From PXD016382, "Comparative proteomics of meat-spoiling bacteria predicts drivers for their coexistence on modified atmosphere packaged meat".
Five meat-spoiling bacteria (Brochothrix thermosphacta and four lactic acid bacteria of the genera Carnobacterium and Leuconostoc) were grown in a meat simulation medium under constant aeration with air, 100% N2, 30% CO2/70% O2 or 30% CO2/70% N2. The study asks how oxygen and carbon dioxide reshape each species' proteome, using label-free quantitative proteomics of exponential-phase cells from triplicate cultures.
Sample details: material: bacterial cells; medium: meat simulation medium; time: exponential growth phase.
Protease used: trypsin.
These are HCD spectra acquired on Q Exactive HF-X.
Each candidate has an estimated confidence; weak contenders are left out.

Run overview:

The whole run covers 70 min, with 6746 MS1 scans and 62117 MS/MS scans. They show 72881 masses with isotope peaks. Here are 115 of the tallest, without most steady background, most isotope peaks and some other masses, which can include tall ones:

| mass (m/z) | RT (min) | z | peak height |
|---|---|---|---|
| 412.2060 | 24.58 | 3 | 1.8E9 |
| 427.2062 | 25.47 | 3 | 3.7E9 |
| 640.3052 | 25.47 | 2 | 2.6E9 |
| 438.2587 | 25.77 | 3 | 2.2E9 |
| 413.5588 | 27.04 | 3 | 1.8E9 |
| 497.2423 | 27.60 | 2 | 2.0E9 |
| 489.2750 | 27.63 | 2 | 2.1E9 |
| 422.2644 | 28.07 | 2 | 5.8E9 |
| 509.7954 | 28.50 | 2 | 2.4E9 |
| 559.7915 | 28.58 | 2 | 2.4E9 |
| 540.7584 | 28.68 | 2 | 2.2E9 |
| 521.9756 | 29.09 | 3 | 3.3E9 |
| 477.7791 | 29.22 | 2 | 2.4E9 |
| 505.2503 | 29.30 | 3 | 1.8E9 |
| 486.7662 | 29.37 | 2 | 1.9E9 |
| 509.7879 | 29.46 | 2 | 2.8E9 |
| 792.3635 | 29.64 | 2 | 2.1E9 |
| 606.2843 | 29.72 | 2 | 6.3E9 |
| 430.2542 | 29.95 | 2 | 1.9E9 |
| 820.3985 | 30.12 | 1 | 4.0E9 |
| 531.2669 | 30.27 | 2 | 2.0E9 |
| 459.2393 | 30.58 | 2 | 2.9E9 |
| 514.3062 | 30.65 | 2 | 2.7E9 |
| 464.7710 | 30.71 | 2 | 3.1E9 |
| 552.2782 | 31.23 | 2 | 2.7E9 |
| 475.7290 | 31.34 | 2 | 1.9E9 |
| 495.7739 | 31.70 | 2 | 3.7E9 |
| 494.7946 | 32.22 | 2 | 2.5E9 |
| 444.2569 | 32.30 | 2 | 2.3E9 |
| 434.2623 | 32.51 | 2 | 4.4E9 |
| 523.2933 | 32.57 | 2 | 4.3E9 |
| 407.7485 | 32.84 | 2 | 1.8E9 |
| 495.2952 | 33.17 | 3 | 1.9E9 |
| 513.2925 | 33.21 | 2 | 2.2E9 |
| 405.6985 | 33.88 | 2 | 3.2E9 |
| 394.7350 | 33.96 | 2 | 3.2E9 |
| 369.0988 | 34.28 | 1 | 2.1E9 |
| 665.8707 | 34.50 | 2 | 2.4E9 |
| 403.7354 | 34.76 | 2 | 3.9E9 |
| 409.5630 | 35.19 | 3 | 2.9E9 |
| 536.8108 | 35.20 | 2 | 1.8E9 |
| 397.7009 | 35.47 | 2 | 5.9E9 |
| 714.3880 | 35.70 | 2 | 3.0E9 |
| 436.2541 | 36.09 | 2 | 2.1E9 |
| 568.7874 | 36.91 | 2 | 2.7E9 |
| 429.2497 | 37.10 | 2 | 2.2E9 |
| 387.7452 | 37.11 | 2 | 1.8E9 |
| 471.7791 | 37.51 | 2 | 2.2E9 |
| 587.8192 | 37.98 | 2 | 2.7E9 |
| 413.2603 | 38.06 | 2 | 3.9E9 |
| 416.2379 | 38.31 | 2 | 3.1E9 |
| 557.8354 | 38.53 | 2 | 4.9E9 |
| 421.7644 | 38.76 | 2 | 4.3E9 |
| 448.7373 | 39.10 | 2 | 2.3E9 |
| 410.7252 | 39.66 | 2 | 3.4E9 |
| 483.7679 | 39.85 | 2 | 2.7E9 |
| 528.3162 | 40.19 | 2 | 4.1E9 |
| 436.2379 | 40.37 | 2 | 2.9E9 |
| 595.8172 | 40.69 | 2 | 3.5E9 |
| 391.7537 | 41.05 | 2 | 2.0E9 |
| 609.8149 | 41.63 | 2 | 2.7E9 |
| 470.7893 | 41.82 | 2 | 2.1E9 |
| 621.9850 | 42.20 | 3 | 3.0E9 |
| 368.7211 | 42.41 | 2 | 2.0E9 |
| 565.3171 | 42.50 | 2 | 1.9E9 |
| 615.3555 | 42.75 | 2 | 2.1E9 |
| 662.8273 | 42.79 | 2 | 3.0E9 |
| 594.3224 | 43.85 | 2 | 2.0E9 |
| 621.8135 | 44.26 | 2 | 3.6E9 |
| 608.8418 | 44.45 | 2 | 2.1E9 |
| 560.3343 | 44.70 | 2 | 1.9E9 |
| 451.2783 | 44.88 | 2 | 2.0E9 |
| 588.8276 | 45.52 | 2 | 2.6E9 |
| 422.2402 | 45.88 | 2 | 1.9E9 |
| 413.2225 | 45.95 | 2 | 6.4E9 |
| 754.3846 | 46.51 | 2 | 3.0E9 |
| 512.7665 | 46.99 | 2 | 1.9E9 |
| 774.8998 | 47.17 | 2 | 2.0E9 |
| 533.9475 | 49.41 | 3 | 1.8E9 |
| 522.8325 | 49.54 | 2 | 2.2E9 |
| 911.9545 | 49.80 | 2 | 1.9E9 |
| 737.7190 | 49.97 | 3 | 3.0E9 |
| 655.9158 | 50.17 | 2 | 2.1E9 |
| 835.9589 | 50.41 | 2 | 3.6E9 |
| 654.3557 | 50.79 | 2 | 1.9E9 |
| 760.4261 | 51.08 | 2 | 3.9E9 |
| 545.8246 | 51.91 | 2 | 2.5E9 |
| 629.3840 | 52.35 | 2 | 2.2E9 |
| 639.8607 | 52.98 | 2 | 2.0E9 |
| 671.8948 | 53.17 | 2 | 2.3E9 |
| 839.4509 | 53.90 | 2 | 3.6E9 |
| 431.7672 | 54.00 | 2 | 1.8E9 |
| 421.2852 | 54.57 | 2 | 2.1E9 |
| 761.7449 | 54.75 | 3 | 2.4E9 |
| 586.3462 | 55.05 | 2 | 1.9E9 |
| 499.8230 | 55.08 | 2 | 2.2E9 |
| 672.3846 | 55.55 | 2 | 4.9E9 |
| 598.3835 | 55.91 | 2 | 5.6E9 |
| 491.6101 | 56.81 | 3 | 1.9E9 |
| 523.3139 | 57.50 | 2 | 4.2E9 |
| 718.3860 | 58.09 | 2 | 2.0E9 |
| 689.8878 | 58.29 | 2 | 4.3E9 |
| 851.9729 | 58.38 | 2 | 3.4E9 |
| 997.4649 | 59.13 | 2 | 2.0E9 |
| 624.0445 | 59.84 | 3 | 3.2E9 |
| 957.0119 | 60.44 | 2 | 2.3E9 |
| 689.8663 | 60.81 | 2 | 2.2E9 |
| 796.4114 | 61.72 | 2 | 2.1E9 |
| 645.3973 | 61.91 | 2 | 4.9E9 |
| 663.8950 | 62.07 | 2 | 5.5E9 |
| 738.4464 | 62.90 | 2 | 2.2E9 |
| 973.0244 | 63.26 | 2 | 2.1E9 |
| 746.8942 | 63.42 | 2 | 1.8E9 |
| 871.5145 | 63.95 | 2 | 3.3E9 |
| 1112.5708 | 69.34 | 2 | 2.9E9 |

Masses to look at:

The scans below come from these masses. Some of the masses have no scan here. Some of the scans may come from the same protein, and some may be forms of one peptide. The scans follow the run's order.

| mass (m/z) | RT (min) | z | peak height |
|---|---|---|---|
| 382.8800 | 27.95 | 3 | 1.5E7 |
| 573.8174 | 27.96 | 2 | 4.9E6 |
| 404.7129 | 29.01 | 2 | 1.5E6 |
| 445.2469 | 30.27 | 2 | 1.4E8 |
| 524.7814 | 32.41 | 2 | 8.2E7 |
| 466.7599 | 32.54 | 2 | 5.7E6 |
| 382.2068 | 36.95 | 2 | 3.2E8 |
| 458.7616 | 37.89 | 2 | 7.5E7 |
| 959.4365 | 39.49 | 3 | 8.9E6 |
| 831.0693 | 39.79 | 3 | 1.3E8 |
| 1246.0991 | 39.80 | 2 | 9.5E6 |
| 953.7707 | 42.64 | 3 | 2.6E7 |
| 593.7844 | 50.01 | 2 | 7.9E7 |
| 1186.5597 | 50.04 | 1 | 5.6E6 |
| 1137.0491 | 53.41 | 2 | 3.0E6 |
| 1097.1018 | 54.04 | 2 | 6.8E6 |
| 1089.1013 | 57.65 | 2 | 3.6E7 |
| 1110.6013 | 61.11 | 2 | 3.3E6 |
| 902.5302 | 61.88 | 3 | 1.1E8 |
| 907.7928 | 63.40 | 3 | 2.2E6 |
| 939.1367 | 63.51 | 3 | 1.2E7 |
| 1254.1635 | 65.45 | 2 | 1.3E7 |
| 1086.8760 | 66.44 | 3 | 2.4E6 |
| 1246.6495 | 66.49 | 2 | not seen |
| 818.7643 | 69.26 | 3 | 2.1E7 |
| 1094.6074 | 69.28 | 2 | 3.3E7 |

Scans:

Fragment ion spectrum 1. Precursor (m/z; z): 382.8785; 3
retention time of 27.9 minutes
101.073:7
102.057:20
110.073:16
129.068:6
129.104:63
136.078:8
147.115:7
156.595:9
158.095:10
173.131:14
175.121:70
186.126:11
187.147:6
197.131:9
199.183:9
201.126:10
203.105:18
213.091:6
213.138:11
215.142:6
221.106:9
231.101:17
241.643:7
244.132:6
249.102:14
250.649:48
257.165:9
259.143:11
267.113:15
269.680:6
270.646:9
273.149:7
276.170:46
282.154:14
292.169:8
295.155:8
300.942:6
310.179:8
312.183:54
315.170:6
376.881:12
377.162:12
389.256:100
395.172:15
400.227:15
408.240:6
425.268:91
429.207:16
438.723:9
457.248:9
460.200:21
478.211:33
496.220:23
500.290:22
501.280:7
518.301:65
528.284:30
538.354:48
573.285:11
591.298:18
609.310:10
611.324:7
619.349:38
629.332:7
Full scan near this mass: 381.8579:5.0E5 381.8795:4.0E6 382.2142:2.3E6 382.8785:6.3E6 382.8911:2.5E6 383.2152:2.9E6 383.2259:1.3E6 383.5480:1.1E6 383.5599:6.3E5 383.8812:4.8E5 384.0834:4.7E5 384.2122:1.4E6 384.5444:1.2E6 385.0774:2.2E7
Peptide call: AGKN[Deamidated]GVTEITR - very likely, 95%
Protein: 3-oxoacyl-[acyl-carrier-protein] synthase 2 (fabF, A0A2R7ZZI3)
Fragment assignments: 389.26 y3, 175.12 y1, 518.30 y4, 250.65 y4-H2O++, 276.17 y2, 619.35 y5, 528.28 b6, 500.29 y4-H2O, 102.06 immonium E, 203.11 int TE-CO, 231.10 int TE, 400.23 int KN[Deamidated]GV, 173.13 int VT-CO, 376.88 precursor-H2O+++, 259.14 y2-NH3, 186.13 y3-H2O++, 201.13 int VT, 158.10 y1-NH3, 197.13 int IT-H2O, 257.17 b3, 310.18 y5++, 629.33 b7, 611.32 b7-H2O, 101.07 a2, 315.17 b7++, 187.15 int IT-CO, 213.09 int TE-H2O, 129.07 b2, 244.13 int KN[Deamidated], 215.14 int IT

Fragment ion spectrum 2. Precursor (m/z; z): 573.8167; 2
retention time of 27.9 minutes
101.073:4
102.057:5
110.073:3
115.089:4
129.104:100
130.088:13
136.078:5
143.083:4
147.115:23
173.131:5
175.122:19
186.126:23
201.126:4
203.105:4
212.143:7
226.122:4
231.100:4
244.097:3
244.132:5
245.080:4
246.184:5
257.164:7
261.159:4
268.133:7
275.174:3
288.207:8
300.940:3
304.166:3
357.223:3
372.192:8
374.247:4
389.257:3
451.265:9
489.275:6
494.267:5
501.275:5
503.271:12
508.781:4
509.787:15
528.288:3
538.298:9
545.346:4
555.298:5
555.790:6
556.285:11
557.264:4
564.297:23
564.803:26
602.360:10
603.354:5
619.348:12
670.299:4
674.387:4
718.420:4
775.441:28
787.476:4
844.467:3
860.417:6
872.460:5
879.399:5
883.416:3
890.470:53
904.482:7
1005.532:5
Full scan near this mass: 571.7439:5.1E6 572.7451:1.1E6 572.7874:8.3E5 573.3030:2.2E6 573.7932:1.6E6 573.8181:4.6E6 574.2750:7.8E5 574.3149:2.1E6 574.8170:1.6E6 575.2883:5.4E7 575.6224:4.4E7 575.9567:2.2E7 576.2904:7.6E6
Same neutral mass as scan 1, in a different charge state and at about the same time. Recurring here: that scan's b3, b6, y1, y3 and y5.
Peptide call: AGKN[Deamidated]GVTEITR - near certain, 99%
Protein: 3-oxoacyl-[acyl-carrier-protein] synthase 2 (fabF, A0A2R7ZZI3)
Fragment assignments: 890.47 y8, 775.44 y7, 175.12 y1, 509.79 y9++, 619.35 y5, 538.30 y10++, 372.19 b4, 257.16 b3, 872.46 y8-H2O, 102.06 immonium E, 501.28 y4-NH3, 101.07 a2, 718.42 y6, 389.26 y3, 528.29 b6

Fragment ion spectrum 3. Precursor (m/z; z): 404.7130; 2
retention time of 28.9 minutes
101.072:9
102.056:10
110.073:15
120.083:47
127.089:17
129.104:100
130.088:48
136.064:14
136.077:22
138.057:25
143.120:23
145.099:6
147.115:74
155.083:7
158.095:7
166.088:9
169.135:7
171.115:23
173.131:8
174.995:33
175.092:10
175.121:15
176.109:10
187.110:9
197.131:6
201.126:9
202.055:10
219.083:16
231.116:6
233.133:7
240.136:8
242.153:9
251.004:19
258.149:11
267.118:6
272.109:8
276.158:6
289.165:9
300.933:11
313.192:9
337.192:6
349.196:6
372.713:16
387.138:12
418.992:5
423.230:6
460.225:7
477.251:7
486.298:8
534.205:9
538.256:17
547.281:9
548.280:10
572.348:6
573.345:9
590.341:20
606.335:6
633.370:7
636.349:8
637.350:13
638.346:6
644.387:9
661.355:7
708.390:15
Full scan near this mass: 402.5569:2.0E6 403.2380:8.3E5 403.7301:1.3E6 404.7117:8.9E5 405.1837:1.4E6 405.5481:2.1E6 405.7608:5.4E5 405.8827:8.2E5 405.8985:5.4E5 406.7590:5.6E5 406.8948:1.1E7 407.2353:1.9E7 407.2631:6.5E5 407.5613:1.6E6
Peptide call: AM[Oxidation]IQAMK - very likely, 95%
Protein: 3-oxoacyl-[acyl-carrier-protein] synthase 2 (fabF, A0A2R7ZZI3)
Fragment assignments: 129.10 y1-H2O, 147.12 y1, 130.09 y1-NH3, 590.34 y5, 372.71 precursor-CH4SO++, 219.08 b2, 101.07 immonium Q, 460.23 b4, 477.25 y4, 155.08 b2-CH4SO, 349.20 y3

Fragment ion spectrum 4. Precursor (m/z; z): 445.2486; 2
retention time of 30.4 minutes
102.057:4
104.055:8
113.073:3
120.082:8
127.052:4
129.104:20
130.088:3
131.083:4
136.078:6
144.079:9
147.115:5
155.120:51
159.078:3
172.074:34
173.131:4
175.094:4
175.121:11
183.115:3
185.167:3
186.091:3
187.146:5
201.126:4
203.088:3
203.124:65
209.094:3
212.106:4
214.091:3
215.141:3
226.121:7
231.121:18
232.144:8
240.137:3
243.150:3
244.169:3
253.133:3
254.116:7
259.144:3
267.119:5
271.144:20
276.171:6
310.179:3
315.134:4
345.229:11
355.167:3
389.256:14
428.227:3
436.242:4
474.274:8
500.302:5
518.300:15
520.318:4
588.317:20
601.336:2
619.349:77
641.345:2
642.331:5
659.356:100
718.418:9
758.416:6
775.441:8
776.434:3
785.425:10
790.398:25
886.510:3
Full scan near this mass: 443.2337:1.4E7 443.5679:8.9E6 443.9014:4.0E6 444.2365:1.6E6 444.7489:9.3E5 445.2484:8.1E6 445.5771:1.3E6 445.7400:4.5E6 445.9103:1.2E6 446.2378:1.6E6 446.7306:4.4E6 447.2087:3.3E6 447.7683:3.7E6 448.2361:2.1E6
Against scan 1, this peptide measures about 257.13 Da lighter. The peaks in common include that scan's y1, y2, y3, y4, y5 and y5++.
Peptide call: NGVTEITR - near certain, 99%
Protein: 3-oxoacyl-[acyl-carrier-protein] synthase 2 (fabF, A0A2R7ZZI3)
Fragment assignments: 619.35 y5, 172.07 b2, 271.14 b3, 518.30 y4, 389.26 y3, 175.12 y1, 718.42 y6, 144.08 a2, 775.44 y7, 254.12 b3-NH3, 758.42 y7-NH3, 276.17 y2, 102.06 immonium E, 436.24 precursor-H2O++, 259.14 y2-NH3, 355.17 b4-NH3, 253.13 b3-H2O, 243.15 a3, 310.18 y5++, 601.34 y5-H2O
Probably mixed in: VMANEIGR, 2+, precursor 445.24. Ions: 231.12 b2, 232.14 y2, 345.23 y3, 474.27 y4, 588.32 y5, 659.36 y6, 790.40 y7

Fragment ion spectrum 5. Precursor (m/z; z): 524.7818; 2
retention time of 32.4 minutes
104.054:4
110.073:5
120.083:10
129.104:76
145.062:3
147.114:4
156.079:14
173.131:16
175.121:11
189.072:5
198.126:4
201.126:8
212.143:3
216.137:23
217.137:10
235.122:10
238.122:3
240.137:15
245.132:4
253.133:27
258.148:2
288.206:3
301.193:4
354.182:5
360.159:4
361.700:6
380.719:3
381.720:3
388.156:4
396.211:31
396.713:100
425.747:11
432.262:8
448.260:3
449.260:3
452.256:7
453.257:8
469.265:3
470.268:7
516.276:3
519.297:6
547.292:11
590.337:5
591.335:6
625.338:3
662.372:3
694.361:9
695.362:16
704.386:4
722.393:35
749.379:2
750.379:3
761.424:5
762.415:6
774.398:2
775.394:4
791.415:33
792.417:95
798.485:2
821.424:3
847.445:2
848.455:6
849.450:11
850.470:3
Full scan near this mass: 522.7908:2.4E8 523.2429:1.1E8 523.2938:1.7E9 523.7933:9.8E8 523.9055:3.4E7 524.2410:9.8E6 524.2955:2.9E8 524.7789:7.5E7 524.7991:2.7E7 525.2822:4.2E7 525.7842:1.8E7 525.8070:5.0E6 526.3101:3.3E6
Peptide call: GSIPFDKER - near certain, 99%
Protein: 3-oxoacyl-[acyl-carrier-protein] synthase 2 (fabF, A0A2R7ZZI3)
Fragment assignments: 791.42 y6, 396.21 y6++, 240.14 b3-H2O, 547.29 y4, 175.12 y1, 120.08 immonium F, 694.36 y5, 432.26 y3, 145.06 b2, 258.15 b3

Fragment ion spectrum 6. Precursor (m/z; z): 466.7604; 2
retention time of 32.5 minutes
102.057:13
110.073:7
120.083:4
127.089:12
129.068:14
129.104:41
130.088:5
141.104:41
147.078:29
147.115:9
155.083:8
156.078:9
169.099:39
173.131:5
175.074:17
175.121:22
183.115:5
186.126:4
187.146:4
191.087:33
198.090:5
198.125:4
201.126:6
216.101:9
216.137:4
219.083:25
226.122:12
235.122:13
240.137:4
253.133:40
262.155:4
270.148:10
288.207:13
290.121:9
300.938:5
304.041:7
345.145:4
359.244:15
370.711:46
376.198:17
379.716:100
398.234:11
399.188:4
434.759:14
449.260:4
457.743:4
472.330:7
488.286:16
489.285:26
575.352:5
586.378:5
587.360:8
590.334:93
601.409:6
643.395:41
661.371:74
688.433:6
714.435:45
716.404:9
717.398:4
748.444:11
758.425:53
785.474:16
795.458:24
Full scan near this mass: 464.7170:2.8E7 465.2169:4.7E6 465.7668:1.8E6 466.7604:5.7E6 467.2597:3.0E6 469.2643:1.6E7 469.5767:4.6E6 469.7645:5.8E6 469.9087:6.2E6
Peptide call: M[Oxidation]AAGNIAIR - near certain, 99%
Protein: 3-oxoacyl-[acyl-carrier-protein] synthase 2 (fabF, A0A2R7ZZI3)
Fragment assignments: 714.44 y7, 643.40 y6, 191.09 a2, 219.08 b2, 175.12 y1, 785.47 y8, 359.24 y3, 434.76 precursor-CH4SO++, 288.21 y2, 226.12 b3-CH4SO, 290.12 b3, 155.08 b2-CH4SO, 472.33 y4, 586.38 y5

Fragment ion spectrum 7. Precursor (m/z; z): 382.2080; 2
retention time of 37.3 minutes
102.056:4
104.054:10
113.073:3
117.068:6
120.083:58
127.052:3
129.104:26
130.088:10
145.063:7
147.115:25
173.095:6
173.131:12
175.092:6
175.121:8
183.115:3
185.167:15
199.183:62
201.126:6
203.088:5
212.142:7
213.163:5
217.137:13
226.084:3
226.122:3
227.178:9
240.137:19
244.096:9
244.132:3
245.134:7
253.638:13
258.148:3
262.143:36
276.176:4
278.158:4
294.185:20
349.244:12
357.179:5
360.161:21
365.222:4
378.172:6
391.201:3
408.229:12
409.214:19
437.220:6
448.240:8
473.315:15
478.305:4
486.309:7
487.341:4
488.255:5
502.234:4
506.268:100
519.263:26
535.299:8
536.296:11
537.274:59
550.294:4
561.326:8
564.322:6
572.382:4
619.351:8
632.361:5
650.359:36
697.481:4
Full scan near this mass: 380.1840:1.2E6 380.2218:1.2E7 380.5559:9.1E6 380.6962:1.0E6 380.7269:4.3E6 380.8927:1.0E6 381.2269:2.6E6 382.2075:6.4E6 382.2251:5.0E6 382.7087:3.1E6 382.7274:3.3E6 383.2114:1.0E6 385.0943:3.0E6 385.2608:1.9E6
Compared with scan 5, the neutral mass is about 285.15 Da lighter. Shared peaks include scan 5's b2 and b3. Shifted by that mass, divided by the ion's charge: scan 5's y3 to 147.12 (y1 here), y4 to 262.14 (y2 here), y5 to 409.21 (y3 here), y6 to 506.27 (y4 here), y6++ to 253.64 (y4++ here).
Peptide call: GSIPFDK - likely, 80%
Protein: 3-oxoacyl-[acyl-carrier-protein] synthase 2 (fabF, A0A2R7ZZI3), if the peptide is right
Fragment assignments: 506.27 y4, 120.08 immonium F, 262.14 y2, 129.10 y1-H2O, 147.12 y1, 360.16 int PFD, 240.14 b3-H2O, 409.21 y3, 253.64 y4++, 130.09 y1-NH3, 619.35 y5, 145.06 b2, 117.07 a2, 488.26 y4-H2O, 391.20 y3-H2O, 127.05 b2-H2O, 244.13 y2-H2O, 258.15 b3

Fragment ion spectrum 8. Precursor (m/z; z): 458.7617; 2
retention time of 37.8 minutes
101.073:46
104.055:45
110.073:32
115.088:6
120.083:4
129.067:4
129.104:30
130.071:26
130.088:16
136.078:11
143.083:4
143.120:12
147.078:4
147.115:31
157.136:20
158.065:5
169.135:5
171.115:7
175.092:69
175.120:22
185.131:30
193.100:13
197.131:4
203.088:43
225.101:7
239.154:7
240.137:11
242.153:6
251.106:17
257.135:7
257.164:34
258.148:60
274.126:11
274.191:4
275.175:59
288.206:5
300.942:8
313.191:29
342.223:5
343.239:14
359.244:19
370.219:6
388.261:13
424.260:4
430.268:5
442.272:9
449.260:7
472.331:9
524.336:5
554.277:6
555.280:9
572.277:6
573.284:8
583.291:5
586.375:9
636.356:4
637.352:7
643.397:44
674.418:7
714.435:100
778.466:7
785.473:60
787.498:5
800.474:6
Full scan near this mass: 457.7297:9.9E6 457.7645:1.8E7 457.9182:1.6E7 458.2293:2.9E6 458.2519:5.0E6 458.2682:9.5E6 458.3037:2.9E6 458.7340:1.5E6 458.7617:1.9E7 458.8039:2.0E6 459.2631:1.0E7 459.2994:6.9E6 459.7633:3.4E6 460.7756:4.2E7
Relative to scan 6, the neutral mass is about 16.00 Da lighter. Shared peaks include scan 6's y1, y2, y3, y4, y5, y6, y7 and y8. Shifted by that mass: scan 6's b2 to 203.09, b3 to 274.13.
Peptide call: MAAGNIAIR - near certain, 99%
Protein: 3-oxoacyl-[acyl-carrier-protein] synthase 2 (fabF, A0A2R7ZZI3)
Fragment assignments: 714.44 y7, 175.09 a2, 785.47 y8, 104.06 immonium M, 643.40 y6, 203.09 b2, 175.12 y1, 359.24 y3, 274.13 b3, 472.33 y4, 586.38 y5, 288.21 y2

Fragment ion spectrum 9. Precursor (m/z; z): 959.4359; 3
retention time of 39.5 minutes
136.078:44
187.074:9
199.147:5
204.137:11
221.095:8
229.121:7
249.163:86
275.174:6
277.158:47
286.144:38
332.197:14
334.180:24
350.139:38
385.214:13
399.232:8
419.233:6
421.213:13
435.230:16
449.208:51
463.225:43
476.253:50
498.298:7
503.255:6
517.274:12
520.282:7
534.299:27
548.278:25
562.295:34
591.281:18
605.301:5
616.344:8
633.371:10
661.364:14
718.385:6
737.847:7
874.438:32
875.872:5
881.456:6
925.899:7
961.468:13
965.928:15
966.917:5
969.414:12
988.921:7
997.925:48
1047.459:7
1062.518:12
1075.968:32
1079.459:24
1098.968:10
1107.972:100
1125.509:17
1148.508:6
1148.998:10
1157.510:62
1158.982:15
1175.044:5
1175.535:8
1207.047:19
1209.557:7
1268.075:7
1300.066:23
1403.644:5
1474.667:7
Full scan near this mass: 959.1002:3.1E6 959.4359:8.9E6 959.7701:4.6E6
Peptide call: IYGEVVGYGSTC[Carbamidomethyl]DAGHM[Oxidation]TSPSVDGSGAGK isolated at M+1 - near certain, 98%
Protein: 3-oxoacyl-[acyl-carrier-protein] synthase 2 (fabF, A0A2R7ZZI3)
Fragment assignments: 1107.97 y23++, 249.16 a2, 1157.51 y24++, 449.21 int YGEV, 476.25 y6, 997.93 y21++, 277.16 b2, 136.08 immonium Y, 463.23 b4, 350.14 int YGE, 286.14 int GEV, 562.30 b5, 874.44 y10, 1075.97 y23-CH4SO++, 534.30 a5, 334.18 b3, 1079.46 y22++, 1300.07 y27++, 1207.05 y25++, 591.28 y7, 1125.51 y24-CH4SO++, 435.23 a4, 965.93 y21-CH4SO++, 661.36 b6, 332.20 y4, 385.21 int GEVV, 961.47 y11, 969.41 y20++, 1062.52 y12, 204.14 y2, 1098.97 y23-H2O++, 633.37 a6, 1149.00 y24-NH3++, 187.07 int GE, 221.10 int YG, 1209.56 y13, 925.90 y19++, 1474.67 y16, 1268.08 y27-CH4SO++, 1047.46 y22-CH4SO++, 988.92 y21-H2O++, 229.12 int EV, 737.85 y16++, 419.23 y5, 718.39 b7, 1148.51 y24-H2O++, 275.17 y3, 881.46 b8, 199.15 int VV, 1175.04 y25-CH4SO++, 1403.64 y15

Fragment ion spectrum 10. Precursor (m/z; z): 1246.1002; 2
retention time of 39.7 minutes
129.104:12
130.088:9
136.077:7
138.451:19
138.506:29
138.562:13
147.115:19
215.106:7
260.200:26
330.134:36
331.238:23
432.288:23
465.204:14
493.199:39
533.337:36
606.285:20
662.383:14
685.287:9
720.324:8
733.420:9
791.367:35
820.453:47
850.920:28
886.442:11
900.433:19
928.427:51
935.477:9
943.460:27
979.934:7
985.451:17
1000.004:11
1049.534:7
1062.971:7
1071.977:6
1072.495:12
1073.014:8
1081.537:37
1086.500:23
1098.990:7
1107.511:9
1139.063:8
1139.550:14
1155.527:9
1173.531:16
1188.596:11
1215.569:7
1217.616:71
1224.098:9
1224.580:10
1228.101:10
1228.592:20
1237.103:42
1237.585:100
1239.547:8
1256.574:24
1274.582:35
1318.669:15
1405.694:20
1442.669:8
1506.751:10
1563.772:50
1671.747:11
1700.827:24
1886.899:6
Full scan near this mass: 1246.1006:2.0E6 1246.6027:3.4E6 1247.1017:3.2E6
Peptide call: DVDYINAHGTSTPANDSAETTAIK - near certain, 99%
Protein: 3-oxoacyl-[acyl-carrier-protein] synthase 2 (fabF, A0A2R7ZZI3)
Fragment assignments: 1237.59 precursor-NH3++, 1217.62 y12, 928.43 b8, 1563.77 y16, 820.45 y8, 1237.10 precursor-H2O++, 493.20 b4, 1081.54 y21++, 330.13 b3, 533.34 y5, 1274.58 b12, 791.37 b7, 850.92 y17++, 943.46 y19++, 260.20 y2, 1256.57 b12-H2O, 1700.83 y17, 432.29 y4, 331.24 y3, 1086.50 b10, 1405.69 y14, 606.29 b5, 147.12 y1, 900.43 a8, 985.45 b9, 1173.53 b11, 1318.67 y13, 662.38 y6, 465.20 a4, 129.10 y1-H2O, 1000.00 y20++, 886.44 y18++, 1671.75 b16, 1188.60 y23++, 1506.75 y15, 733.42 y7, 130.09 y1-NH3, 935.48 y9, 1155.53 b11-H2O, 1442.67 b14, 1073.01 y21-NH3++, 720.32 b6, 215.11 b2, 1049.53 y10, 979.93 b19++, 136.08 immonium Y, 1071.98 b21-H2O++

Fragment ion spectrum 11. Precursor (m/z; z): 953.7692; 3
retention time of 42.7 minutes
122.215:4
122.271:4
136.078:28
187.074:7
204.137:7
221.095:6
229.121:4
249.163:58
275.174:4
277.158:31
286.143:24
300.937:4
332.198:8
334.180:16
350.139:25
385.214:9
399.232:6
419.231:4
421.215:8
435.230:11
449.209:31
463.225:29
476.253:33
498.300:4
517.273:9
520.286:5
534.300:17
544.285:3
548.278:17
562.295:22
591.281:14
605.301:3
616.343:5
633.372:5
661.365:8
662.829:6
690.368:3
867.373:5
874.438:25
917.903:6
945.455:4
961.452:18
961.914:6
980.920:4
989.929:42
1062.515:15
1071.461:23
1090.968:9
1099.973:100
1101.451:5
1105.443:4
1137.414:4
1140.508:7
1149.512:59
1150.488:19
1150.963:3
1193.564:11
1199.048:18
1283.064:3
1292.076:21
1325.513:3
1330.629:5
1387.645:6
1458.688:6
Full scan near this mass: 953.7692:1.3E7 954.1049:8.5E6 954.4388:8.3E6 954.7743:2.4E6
Peptide call: IYGEVVGYGSTC[Carbamidomethyl]DAGHMTSPSVDGSGAGK - near certain, 99%
Protein: 3-oxoacyl-[acyl-carrier-protein] synthase 2 (fabF, A0A2R7ZZI3)
Fragment assignments: 1099.97 y23++, 1149.51 y24++, 249.16 a2, 989.93 y21++, 476.25 y6, 449.21 int YGEV, 277.16 b2, 463.23 b4, 136.08 immonium Y, 874.44 y10, 350.14 int YGE, 286.14 int GEV, 1071.46 y22++, 562.30 b5, 1292.08 y27++, 1199.05 y25++, 534.30 a5, 334.18 b3, 1062.52 y12, 591.28 y7, 1193.56 y13, 435.23 a4, 1090.97 y23-H2O++, 385.21 int GEVV, 332.20 y4, 661.37 b6, 204.14 y2, 187.07 int GE, 1140.51 y24-H2O++, 221.10 int YG, 1458.69 y16, 1387.65 y15, 917.90 y19++, 633.37 a6, 1330.63 y14, 867.37 y18++, 419.23 y5, 229.12 int EV, 275.17 y3, 980.92 y21-H2O++, 1283.06 y27-H2O++, 544.29 b5-H2O

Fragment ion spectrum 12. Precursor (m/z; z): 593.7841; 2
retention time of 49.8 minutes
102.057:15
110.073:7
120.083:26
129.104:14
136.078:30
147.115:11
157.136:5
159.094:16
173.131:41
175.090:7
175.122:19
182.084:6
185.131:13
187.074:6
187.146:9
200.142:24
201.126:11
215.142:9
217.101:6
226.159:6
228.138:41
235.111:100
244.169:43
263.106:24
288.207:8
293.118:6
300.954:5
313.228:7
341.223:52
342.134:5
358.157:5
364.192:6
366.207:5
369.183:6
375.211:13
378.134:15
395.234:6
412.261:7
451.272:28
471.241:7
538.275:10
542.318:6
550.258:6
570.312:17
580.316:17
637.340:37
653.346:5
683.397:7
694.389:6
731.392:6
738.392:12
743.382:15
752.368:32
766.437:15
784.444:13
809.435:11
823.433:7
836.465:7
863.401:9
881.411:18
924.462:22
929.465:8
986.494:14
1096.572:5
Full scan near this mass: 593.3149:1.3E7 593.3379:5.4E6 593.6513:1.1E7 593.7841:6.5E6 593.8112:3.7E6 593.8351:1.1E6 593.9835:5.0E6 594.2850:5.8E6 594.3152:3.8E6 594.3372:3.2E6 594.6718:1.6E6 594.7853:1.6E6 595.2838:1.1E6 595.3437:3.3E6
Peptide call: DFDATVYMPK - near certain, 99%
Protein: 3-oxoacyl-[acyl-carrier-protein] synthase 2 (fabF, A0A2R7ZZI3)
Fragment assignments: 235.11 a2, 244.17 y2, 637.34 y5, 136.08 immonium Y, 120.08 immonium F, 263.11 b2, 924.46 y8, 378.13 b3, 129.10 y1-H2O, 375.21 y3, 738.39 y6, 147.12 y1, 809.44 y7, 538.28 y4, 226.16 y2-H2O, 364.19 int TVY
Probably mixed in: LGYHVITLEDGEYIR, 3+, precursor 593.31. Ions: 175.12 y1, 288.21 y2, 451.27 y3, 471.24 b4, 570.31 b5, 580.32 y4, 683.40 b6, 752.37 y6, 784.44 b7, 881.41 y7

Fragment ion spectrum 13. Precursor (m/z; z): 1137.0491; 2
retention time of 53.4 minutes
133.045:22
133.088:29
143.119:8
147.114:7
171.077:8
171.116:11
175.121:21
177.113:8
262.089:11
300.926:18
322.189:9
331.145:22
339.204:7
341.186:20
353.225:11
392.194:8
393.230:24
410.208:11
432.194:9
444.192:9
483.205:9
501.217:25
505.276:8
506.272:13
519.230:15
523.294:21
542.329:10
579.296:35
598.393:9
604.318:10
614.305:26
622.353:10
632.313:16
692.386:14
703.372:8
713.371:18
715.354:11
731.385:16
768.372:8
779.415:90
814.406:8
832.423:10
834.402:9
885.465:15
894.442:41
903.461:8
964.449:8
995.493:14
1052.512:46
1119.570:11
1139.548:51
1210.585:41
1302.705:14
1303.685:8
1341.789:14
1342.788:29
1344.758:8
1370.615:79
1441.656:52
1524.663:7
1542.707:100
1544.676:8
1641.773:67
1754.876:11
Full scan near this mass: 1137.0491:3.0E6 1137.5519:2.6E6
Peptide call: GLC[Carbamidomethyl]TSIVTAC[Carbamidomethyl]ASGTN[Deamidated]SIGEAFR - near certain, 99%
Protein: 3-oxoacyl-[acyl-carrier-protein] synthase 2 (fabF, A0A2R7ZZI3)
Fragment assignments: 1542.71 y15, 779.42 y7, 1370.62 y13, 1641.77 y16, 1441.66 y14, 1139.55 y11, 1052.51 y10, 894.44 y8, 1210.59 y12, 579.30 y5, 614.31 b6-H2O, 501.22 b5-H2O, 393.23 y3, 133.05 immonium C(cam), 331.15 b3, 175.12 y1, 713.37 b7-H2O, 632.31 b6, 731.39 b7, 519.23 b5, 885.47 b9-H2O, 995.49 y9, 692.39 y6, 262.09 int C[Carbamidomethyl]T, 171.12 b2, 604.32 a6, 432.19 b4, 322.19 y2, 143.12 a2

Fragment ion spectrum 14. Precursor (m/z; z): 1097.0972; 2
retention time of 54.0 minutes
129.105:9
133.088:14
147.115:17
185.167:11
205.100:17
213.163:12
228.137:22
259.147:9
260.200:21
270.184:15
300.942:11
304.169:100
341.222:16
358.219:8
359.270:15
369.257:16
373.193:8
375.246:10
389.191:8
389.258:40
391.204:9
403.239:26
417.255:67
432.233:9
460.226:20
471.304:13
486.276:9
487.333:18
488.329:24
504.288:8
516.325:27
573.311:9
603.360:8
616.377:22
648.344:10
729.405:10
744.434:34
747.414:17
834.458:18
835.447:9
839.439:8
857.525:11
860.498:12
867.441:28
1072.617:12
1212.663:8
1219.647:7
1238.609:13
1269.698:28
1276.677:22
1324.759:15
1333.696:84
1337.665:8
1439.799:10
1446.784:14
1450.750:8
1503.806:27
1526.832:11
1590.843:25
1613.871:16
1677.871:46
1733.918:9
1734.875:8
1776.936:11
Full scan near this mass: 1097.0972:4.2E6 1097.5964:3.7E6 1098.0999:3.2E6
Peptide call: FGVIVSSGIGGM[Oxidation]NTIQEQVIK - near certain, 99%
Protein: 3-oxoacyl-[acyl-carrier-protein] synthase 2 (fabF, A0A2R7ZZI3)
Fragment assignments: 304.17 b3, 1333.70 y12, 417.26 b4, 1677.87 y16, 389.26 a4, 744.43 y6, 1269.70 y12-CH4SO, 1503.81 y14, 516.33 b5, 1590.84 y15, 488.33 a5, 616.38 y5, 228.14 int QV, 1276.68 y11, 260.20 y2, 487.33 y4, 205.10 b2, 147.12 y1, 747.41 b8, 1613.87 y16-CH4SO, 341.22 int QVI, 369.26 int GVIV, 359.27 y3, 270.18 int GVI, 1446.78 y13, 213.16 int VI, 860.50 b9, 1072.62 y9, 857.53 y7, 1776.94 y17, 185.17 int VI-CO, 1526.83 y15-CH4SO, 1439.80 y14-CH4SO, 729.41 b8-H2O, 129.11 y1-H2O, 603.36 b6, 839.44 y16++, 1219.65 y10

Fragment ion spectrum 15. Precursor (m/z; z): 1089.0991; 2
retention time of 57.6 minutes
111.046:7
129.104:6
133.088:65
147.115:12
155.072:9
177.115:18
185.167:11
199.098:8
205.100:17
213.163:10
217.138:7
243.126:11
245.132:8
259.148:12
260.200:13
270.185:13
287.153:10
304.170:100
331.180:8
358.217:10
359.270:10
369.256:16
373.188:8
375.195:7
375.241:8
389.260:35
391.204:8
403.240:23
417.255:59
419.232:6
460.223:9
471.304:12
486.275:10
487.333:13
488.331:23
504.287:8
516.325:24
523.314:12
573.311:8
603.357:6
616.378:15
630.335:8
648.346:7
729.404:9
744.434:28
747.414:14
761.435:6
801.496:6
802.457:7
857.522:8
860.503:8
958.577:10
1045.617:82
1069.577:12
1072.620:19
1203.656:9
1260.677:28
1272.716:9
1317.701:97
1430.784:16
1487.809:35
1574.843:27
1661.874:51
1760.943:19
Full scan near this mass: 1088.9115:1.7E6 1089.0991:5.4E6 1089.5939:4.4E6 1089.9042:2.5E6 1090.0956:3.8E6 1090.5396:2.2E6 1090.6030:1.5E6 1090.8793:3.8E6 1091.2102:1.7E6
Against scan 14, this peptide measures about 16.00 Da lighter. Recurring here: that scan's y1, y2, y3, y4, y5, y6, y7 and y9. Shifted by that mass: that scan's y10 to 1203.66, y11 to 1260.68, y12 to 1317.70, y13 to 1430.78, y14 to 1487.81.
Peptide call: FGVIVSSGIGGMNTIQEQVIK - near certain, 99%
Protein: 3-oxoacyl-[acyl-carrier-protein] synthase 2 (fabF, A0A2R7ZZI3)
Fragment assignments: 304.17 b3, 1317.70 y12, 417.26 b4, 1661.87 y16, 1487.81 y14, 389.26 a4, 744.43 y6, 1260.68 y11, 1574.84 y15, 516.33 b5, 488.33 a5, 1072.62 y9, 1760.94 y17, 205.10 b2, 1430.78 y13, 369.26 int GVIV, 616.38 y5, 747.41 b8, 260.20 y2, 487.33 y4, 270.19 int GVI, 147.12 y1, 185.17 int VI-CO, 359.27 y3, 213.16 int VI, 958.58 y8, 729.40 b8-H2O, 1203.66 y10, 857.52 y7, 860.50 b9, 129.10 y1-H2O, 603.36 b6

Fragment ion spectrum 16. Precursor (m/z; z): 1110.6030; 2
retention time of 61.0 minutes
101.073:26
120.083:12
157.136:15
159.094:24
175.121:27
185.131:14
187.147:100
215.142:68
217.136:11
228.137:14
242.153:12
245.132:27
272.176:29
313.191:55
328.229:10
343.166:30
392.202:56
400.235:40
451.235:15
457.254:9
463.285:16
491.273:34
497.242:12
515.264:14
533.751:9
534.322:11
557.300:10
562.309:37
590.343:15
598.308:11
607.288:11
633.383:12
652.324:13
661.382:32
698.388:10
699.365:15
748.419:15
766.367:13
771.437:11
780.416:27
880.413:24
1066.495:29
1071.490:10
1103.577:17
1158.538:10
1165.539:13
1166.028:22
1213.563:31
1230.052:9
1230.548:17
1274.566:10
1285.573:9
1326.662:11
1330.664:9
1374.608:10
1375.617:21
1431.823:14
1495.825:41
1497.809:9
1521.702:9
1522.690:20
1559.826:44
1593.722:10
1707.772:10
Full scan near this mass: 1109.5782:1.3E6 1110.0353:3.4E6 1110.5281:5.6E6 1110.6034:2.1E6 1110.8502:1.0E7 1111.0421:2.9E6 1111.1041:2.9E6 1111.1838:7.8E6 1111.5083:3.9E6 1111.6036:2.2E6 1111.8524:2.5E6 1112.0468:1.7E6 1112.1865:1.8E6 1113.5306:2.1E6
Peptide call: VAPFFVPM[Oxidation]VIGNM[Oxidation]AAGNIAIR - toss-up, 60%
Protein: 3-oxoacyl-[acyl-carrier-protein] synthase 2 (fabF, A0A2R7ZZI3), if the peptide is right
Fragment assignments: 1559.83 y15, 1495.83 y15-CH4SO, 562.31 b5, 661.38 b6, 780.42 y15++, 175.12 y1, 1103.58 y11, 748.42 y15-CH4SO++, 515.26 y10-NH3++, 633.38 a6, 120.08 immonium F

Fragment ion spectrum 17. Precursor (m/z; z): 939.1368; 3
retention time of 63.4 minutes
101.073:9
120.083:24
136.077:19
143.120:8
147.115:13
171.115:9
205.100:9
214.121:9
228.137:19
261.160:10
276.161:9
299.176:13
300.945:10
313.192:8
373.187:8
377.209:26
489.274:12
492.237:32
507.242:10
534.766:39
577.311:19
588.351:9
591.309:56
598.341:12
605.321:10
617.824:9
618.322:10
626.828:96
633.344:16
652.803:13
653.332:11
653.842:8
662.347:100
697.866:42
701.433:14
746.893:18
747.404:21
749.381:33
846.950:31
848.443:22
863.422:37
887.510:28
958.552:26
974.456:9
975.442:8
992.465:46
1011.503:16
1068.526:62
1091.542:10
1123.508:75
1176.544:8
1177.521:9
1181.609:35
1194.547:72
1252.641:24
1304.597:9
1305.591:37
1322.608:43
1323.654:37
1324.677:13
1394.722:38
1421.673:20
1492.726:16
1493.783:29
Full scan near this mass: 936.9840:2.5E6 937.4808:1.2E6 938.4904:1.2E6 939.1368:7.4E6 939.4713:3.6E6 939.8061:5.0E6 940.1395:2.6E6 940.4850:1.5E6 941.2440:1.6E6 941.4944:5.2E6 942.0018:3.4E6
Peptide call: RTDLFSQYGIAAAVQAMENSGLDTEK - near certain, 99%
Protein: 3-oxoacyl-[acyl-carrier-protein] synthase 2 (fabF, A0A2R7ZZI3)
Fragment assignments: 662.35 y6, 626.83 b11++, 1123.51 y10, 1194.55 y11, 1068.53 b9, 591.31 b10++, 992.47 y9, 1322.61 y12, 697.87 b13++, 534.77 b9++, 1394.72 b13, 1305.59 y12-NH3, 863.42 y8, 1181.61 b10, 749.38 y7, 492.24 y4, 846.95 b16++, 1493.78 b14, 377.21 y3, 120.08 immonium F, 1252.64 b11, 848.44 b7, 747.40 b14++, 1421.67 y13, 228.14 int VQ, 136.08 immonium Y, 1011.50 b8, 633.34 b5, 1492.73 y14, 147.12 y1, 652.80 y12-H2O++, 299.18 int AVQ, 605.32 y5, 618.32 b11-H2O++ M+1, 1304.60 y12-H2O, 214.12 int AAA, 276.16 y2, 974.46 y9-H2O, 1177.52 y11-NH3, 101.07 immonium Q, 171.12 int GI, 617.82 b11-H2O++, 975.44 y9-NH3, 1176.54 y11-H2O, 143.12 int GI-CO, 373.19 b3, 313.19 int GIAA

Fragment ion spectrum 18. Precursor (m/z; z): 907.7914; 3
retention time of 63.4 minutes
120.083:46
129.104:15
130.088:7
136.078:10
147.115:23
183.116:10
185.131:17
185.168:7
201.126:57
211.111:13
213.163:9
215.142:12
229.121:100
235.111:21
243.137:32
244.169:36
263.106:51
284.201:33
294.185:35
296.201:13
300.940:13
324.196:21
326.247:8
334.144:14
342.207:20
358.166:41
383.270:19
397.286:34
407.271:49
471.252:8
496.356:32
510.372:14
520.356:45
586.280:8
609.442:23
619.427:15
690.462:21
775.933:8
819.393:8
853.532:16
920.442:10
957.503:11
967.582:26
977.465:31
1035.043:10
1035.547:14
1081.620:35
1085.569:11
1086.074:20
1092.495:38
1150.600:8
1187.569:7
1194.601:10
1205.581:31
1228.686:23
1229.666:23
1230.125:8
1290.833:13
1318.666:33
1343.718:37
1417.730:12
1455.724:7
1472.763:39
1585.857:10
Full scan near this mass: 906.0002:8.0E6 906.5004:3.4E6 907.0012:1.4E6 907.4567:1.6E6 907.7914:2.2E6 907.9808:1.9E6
Peptide call: FDASETGVTLAAELKDFDATVYMPK isolated at M+2 - very likely, 85%
Protein: 3-oxoacyl-[acyl-carrier-protein] synthase 2 (fabF, A0A2R7ZZI3)
Fragment assignments: 263.11 b2, 120.08 immonium F, 244.17 y2, 147.12 y1, 235.11 a2, 1086.07 y20++ M+1, 129.10 y1-H2O, 334.14 b3, 1035.55 y19++ M+1, 1085.57 y20++, 136.08 immonium Y, 1035.04 y19++, 130.09 y1-NH3

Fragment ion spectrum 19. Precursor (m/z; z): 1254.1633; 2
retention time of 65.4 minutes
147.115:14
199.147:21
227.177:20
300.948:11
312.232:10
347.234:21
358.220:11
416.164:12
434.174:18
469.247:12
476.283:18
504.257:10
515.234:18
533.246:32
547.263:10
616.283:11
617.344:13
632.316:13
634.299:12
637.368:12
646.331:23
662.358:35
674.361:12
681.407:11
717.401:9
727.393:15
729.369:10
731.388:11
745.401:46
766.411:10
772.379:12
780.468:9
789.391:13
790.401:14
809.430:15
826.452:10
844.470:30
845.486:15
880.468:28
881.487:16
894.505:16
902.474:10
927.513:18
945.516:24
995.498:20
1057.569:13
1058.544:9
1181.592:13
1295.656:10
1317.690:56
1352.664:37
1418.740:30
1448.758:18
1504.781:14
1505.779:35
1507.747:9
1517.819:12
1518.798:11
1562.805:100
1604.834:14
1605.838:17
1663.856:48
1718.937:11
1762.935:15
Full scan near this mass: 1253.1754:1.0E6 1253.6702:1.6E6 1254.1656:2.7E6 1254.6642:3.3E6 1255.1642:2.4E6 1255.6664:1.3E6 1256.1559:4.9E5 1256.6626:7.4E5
Peptide call: VVITGM[Oxidation]GAVTPIGNSVDAFWESLK - near certain, 99%
Protein: 3-oxoacyl-[acyl-carrier-protein] synthase 2 (fabF, A0A2R7ZZI3)
Fragment assignments: 1562.81 y14, 1663.86 y15, 745.40 b8, 1352.66 y12, 662.36 y5, 844.47 b9, 880.47 y7, 945.52 b10, 347.23 y3, 199.15 b2, 995.50 y8, 927.51 b10-H2O, 727.39 b8-H2O, 809.43 y6, 1762.94 y16, 147.12 y1, 617.34 b6, 1181.59 y10, 469.25 int PIGNS, 674.36 b7, 826.45 b9-H2O, 312.23 b3, 1295.66 y11, 780.47 b9-CH4SO, 717.40 a8

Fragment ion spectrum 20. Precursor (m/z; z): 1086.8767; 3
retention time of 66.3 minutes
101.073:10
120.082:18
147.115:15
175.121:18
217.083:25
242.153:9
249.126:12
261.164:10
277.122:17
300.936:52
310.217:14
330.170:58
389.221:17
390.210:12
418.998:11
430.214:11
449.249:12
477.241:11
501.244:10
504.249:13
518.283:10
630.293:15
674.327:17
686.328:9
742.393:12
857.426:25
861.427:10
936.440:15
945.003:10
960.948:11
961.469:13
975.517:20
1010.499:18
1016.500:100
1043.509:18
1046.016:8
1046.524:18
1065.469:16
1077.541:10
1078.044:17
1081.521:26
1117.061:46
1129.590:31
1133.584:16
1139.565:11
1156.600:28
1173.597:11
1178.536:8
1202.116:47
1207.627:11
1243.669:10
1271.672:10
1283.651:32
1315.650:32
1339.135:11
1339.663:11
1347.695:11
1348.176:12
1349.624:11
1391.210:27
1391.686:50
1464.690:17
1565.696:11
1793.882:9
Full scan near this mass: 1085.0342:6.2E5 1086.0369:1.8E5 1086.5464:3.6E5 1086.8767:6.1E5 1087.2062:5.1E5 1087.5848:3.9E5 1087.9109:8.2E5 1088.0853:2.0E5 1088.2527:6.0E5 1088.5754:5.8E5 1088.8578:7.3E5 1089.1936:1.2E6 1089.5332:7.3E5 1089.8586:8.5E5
Peptide call: TDLFSQYGIAAAVQAMENSGLDTEKIDVDR isolated at M+1 - near certain, 98%
Protein: 3-oxoacyl-[acyl-carrier-protein] synthase 2 (fabF, A0A2R7ZZI3)
Fragment assignments: 330.17 b3, 1202.12 y23++, 1117.06 y21++, 1283.65 y24++, 1391.21 y26++, 1081.52 y20++, 217.08 b2, 857.43 y7-NH3, 975.52 y8, 1010.50 y18++, 175.12 y1, 120.08 immonium F, 1046.52 y19++ M+1, 389.22 y3, 1464.69 y27++, 674.33 b6-H2O, 504.25 y4, 449.25 a4, 960.95 y17++, 1173.60 y22++, 477.24 b4, 1339.14 y25-NH3++, 1347.70 y12, 430.21 int VQAM, 861.43 y15++, 101.07 immonium Q, 242.15 int GIA, 1046.02 y19++

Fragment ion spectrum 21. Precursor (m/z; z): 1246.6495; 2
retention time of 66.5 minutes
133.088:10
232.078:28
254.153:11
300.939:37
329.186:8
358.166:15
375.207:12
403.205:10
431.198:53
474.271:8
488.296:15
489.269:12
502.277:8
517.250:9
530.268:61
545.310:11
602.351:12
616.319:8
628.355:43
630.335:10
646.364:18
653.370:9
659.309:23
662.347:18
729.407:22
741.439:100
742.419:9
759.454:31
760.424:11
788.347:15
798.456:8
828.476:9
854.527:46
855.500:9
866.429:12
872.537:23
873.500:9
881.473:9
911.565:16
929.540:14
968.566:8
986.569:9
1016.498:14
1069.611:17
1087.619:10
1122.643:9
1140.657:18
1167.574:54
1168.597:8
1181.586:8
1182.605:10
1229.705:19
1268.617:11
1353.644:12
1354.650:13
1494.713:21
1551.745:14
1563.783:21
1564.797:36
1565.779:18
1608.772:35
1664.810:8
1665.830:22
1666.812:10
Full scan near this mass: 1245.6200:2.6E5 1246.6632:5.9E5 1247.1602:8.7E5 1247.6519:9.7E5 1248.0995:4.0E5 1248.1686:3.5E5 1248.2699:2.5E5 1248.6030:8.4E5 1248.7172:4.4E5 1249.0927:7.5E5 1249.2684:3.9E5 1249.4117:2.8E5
Peptide call: VVITGMGAVTPIGN[Deamidated]SVDAFWESLK - toss-up, 40%
Protein: 3-oxoacyl-[acyl-carrier-protein] synthase 2 (fabF, A0A2R7ZZI3), if the peptide is right
Fragment assignments: 1564.80 y14 M+1, 729.41 b8, 1665.83 b18-H2O, 1563.78 y14, 662.35 y5, 1354.65 y12 M+1, 1353.64 y12, 1666.81 b18-NH3, 828.48 b9, 1664.81 y15, 1181.59 y10

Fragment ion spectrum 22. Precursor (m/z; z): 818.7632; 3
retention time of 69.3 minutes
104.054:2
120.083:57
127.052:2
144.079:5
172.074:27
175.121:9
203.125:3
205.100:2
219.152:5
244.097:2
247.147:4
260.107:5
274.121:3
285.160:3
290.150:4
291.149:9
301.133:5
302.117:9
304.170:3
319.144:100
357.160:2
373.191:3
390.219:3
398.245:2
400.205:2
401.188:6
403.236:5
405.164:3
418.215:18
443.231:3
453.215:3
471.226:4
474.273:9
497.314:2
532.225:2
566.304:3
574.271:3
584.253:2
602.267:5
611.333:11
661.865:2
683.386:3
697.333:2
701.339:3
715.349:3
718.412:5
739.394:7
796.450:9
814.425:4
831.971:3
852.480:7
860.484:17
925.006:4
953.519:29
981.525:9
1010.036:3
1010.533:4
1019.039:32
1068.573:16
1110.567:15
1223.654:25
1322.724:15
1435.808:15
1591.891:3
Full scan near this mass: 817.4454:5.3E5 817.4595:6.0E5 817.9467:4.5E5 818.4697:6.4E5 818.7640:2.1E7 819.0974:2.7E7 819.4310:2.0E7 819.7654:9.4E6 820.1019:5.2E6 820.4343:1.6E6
Peptide call: NGFVMGEGAGVLVLEELQHALDR - near certain, 99%
Protein: 3-oxoacyl-[acyl-carrier-protein] synthase 2 (fabF, A0A2R7ZZI3)
Fragment assignments: 319.14 b3, 120.08 immonium F, 1019.04 y19++, 953.52 y18++, 172.07 b2, 1223.65 y10, 418.22 b4, 860.48 y16++, 1068.57 y20++, 1435.81 y12, 1322.72 y11, 1110.57 y9, 611.33 y5, 175.12 y1, 796.45 y14++, 302.12 b3-NH3, 981.53 y8, 291.15 a3, 474.27 y4, 852.48 y7, 739.39 y6, 401.19 b4-NH3, 144.08 a2, 301.13 b3-H2O, 718.41 y12++, 403.24 y3, 219.15 int FV-CO, 925.01 y17++, 290.15 y2, 1010.53 y19-NH3++, 247.15 int FV, 304.17 int GFV, 1591.89 y14, 831.97 y15++, 285.16 int GAGV, 390.22 a4, 1010.04 y19-H2O++, 400.21 b4-H2O, 661.87 y11++, 532.23 b5-NH3, 244.10 int GEG, 205.10 int GF, 104.05 immonium M

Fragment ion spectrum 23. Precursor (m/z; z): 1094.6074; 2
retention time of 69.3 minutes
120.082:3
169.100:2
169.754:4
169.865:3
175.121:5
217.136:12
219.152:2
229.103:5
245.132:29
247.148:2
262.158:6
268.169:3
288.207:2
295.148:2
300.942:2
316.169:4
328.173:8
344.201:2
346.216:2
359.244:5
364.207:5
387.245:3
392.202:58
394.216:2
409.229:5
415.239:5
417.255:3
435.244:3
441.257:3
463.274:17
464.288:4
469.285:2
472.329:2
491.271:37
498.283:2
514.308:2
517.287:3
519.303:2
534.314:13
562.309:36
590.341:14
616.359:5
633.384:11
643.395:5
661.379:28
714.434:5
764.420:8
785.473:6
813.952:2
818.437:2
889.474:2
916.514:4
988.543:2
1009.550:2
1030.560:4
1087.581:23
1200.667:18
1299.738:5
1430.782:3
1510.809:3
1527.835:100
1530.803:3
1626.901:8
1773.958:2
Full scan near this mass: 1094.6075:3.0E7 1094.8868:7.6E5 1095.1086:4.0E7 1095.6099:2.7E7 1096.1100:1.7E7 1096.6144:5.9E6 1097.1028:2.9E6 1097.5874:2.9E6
Relative to scan 8, the neutral mass is about 1271.69 Da heavier. Recurring here: that scan's y1, y2, y3, y4, y6, y7 and y8.
Peptide call: VAPFFVPMVIGNMAAGNIAIR - near certain, 99%
Protein: 3-oxoacyl-[acyl-carrier-protein] synthase 2 (fabF, A0A2R7ZZI3)
Fragment assignments: 1527.84 y15, 392.20 int PFF, 491.27 int PFFV, 562.31 b5, 245.13 int PF, 661.38 b6, 1087.58 y11, 1200.67 y12, 534.31 a5, 217.14 int PF-CO, 633.38 a6, 1626.90 y16, 328.17 int VPM, 764.42 y15++, 785.47 y8, 643.40 y6, 714.43 y7, 175.12 y1, 415.24 b4, 1299.74 y13, 359.24 y3, 229.10 int PM, 1030.56 y10, 316.17 int APF, 916.51 y9, 268.17 b3, 387.25 a4, 120.08 immonium F, 441.26 int PMVI, 1510.81 y15-NH3, 1430.78 y14, 394.22 int FFV, 219.15 int FV-CO, 247.15 int FV, 988.54 b9, 498.28 int PMVIG, 288.21 y2, 1773.96 y17, 1009.55 y19++, 344.20 int FVP, 813.95 y16++, 889.47 b8, 295.15 int FF, 169.10 int AP, 472.33 y4

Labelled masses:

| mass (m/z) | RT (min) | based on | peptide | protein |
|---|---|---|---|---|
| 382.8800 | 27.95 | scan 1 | AGKN[Deamidated]GVTEITR | fabF |
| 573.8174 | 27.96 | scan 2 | AGKN[Deamidated]GVTEITR | fabF |
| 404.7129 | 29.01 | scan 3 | AM[Oxidation]IQAMK | fabF |
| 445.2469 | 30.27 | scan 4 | NGVTEITR | fabF |
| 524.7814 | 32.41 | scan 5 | GSIPFDKER | fabF |
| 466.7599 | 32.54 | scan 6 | M[Oxidation]AAGNIAIR | fabF |
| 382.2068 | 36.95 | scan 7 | GSIPFDK (uncertain) | fabF, if the peptide is right |
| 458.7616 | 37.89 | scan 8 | MAAGNIAIR | fabF |
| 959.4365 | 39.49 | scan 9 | IYGEVVGYGSTC[Carbamidomethyl]DAGHM[Oxidation]TSPSVDGSGAGK isolated at M+1 | fabF |
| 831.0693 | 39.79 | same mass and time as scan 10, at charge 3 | DVDYINAHGTSTPANDSAETTAIK | fabF |
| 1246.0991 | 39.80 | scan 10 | DVDYINAHGTSTPANDSAETTAIK | fabF |
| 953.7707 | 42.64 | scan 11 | IYGEVVGYGSTC[Carbamidomethyl]DAGHMTSPSVDGSGAGK | fabF |
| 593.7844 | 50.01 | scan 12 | DFDATVYMPK | fabF |
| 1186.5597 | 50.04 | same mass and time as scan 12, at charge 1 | DFDATVYMPK | fabF |
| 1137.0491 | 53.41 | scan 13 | GLC[Carbamidomethyl]TSIVTAC[Carbamidomethyl]ASGTN[Deamidated]SIGEAFR | fabF |
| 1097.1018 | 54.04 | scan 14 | FGVIVSSGIGGM[Oxidation]NTIQEQVIK | fabF |
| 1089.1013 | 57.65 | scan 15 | FGVIVSSGIGGMNTIQEQVIK | fabF |
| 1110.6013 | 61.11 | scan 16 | VAPFFVPM[Oxidation]VIGNM[Oxidation]AAGNIAIR (uncertain) | fabF, if the peptide is right |
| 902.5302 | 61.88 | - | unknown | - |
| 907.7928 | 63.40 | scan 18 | FDASETGVTLAAELKDFDATVYMPK isolated at M+2 | fabF |
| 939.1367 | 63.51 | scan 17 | RTDLFSQYGIAAAVQAMENSGLDTEK | fabF |
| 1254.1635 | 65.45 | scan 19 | VVITGM[Oxidation]GAVTPIGNSVDAFWESLK | fabF |
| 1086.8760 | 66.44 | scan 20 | TDLFSQYGIAAAVQAMENSGLDTEKIDVDR isolated at M+1 | fabF |
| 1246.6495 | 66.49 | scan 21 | VVITGMGAVTPIGN[Deamidated]SVDAFWESLK (only a guess) | fabF, if the peptide is right |
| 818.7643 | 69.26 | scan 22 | NGFVMGEGAGVLVLEELQHALDR | fabF |
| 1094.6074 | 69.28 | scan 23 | VAPFFVPMVIGNMAAGNIAIR | fabF |

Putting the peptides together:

- Scans 1, 2, 3, 4, 5, 6, 8, 9, 10, 11, 12, 13, 14, 15, 17, 18, 19, 20, 22 and 23: 16 peptides of 3-oxoacyl-[acyl-carrier-protein] synthase 2 (fabF, A0A2R7ZZI3). These scans cover residues 4-63, 68-119, 128-148, 153-174, 216-247, 251-286 and 294-317 of its 413 residues. Scans 7, 16 and 21 may belong here too.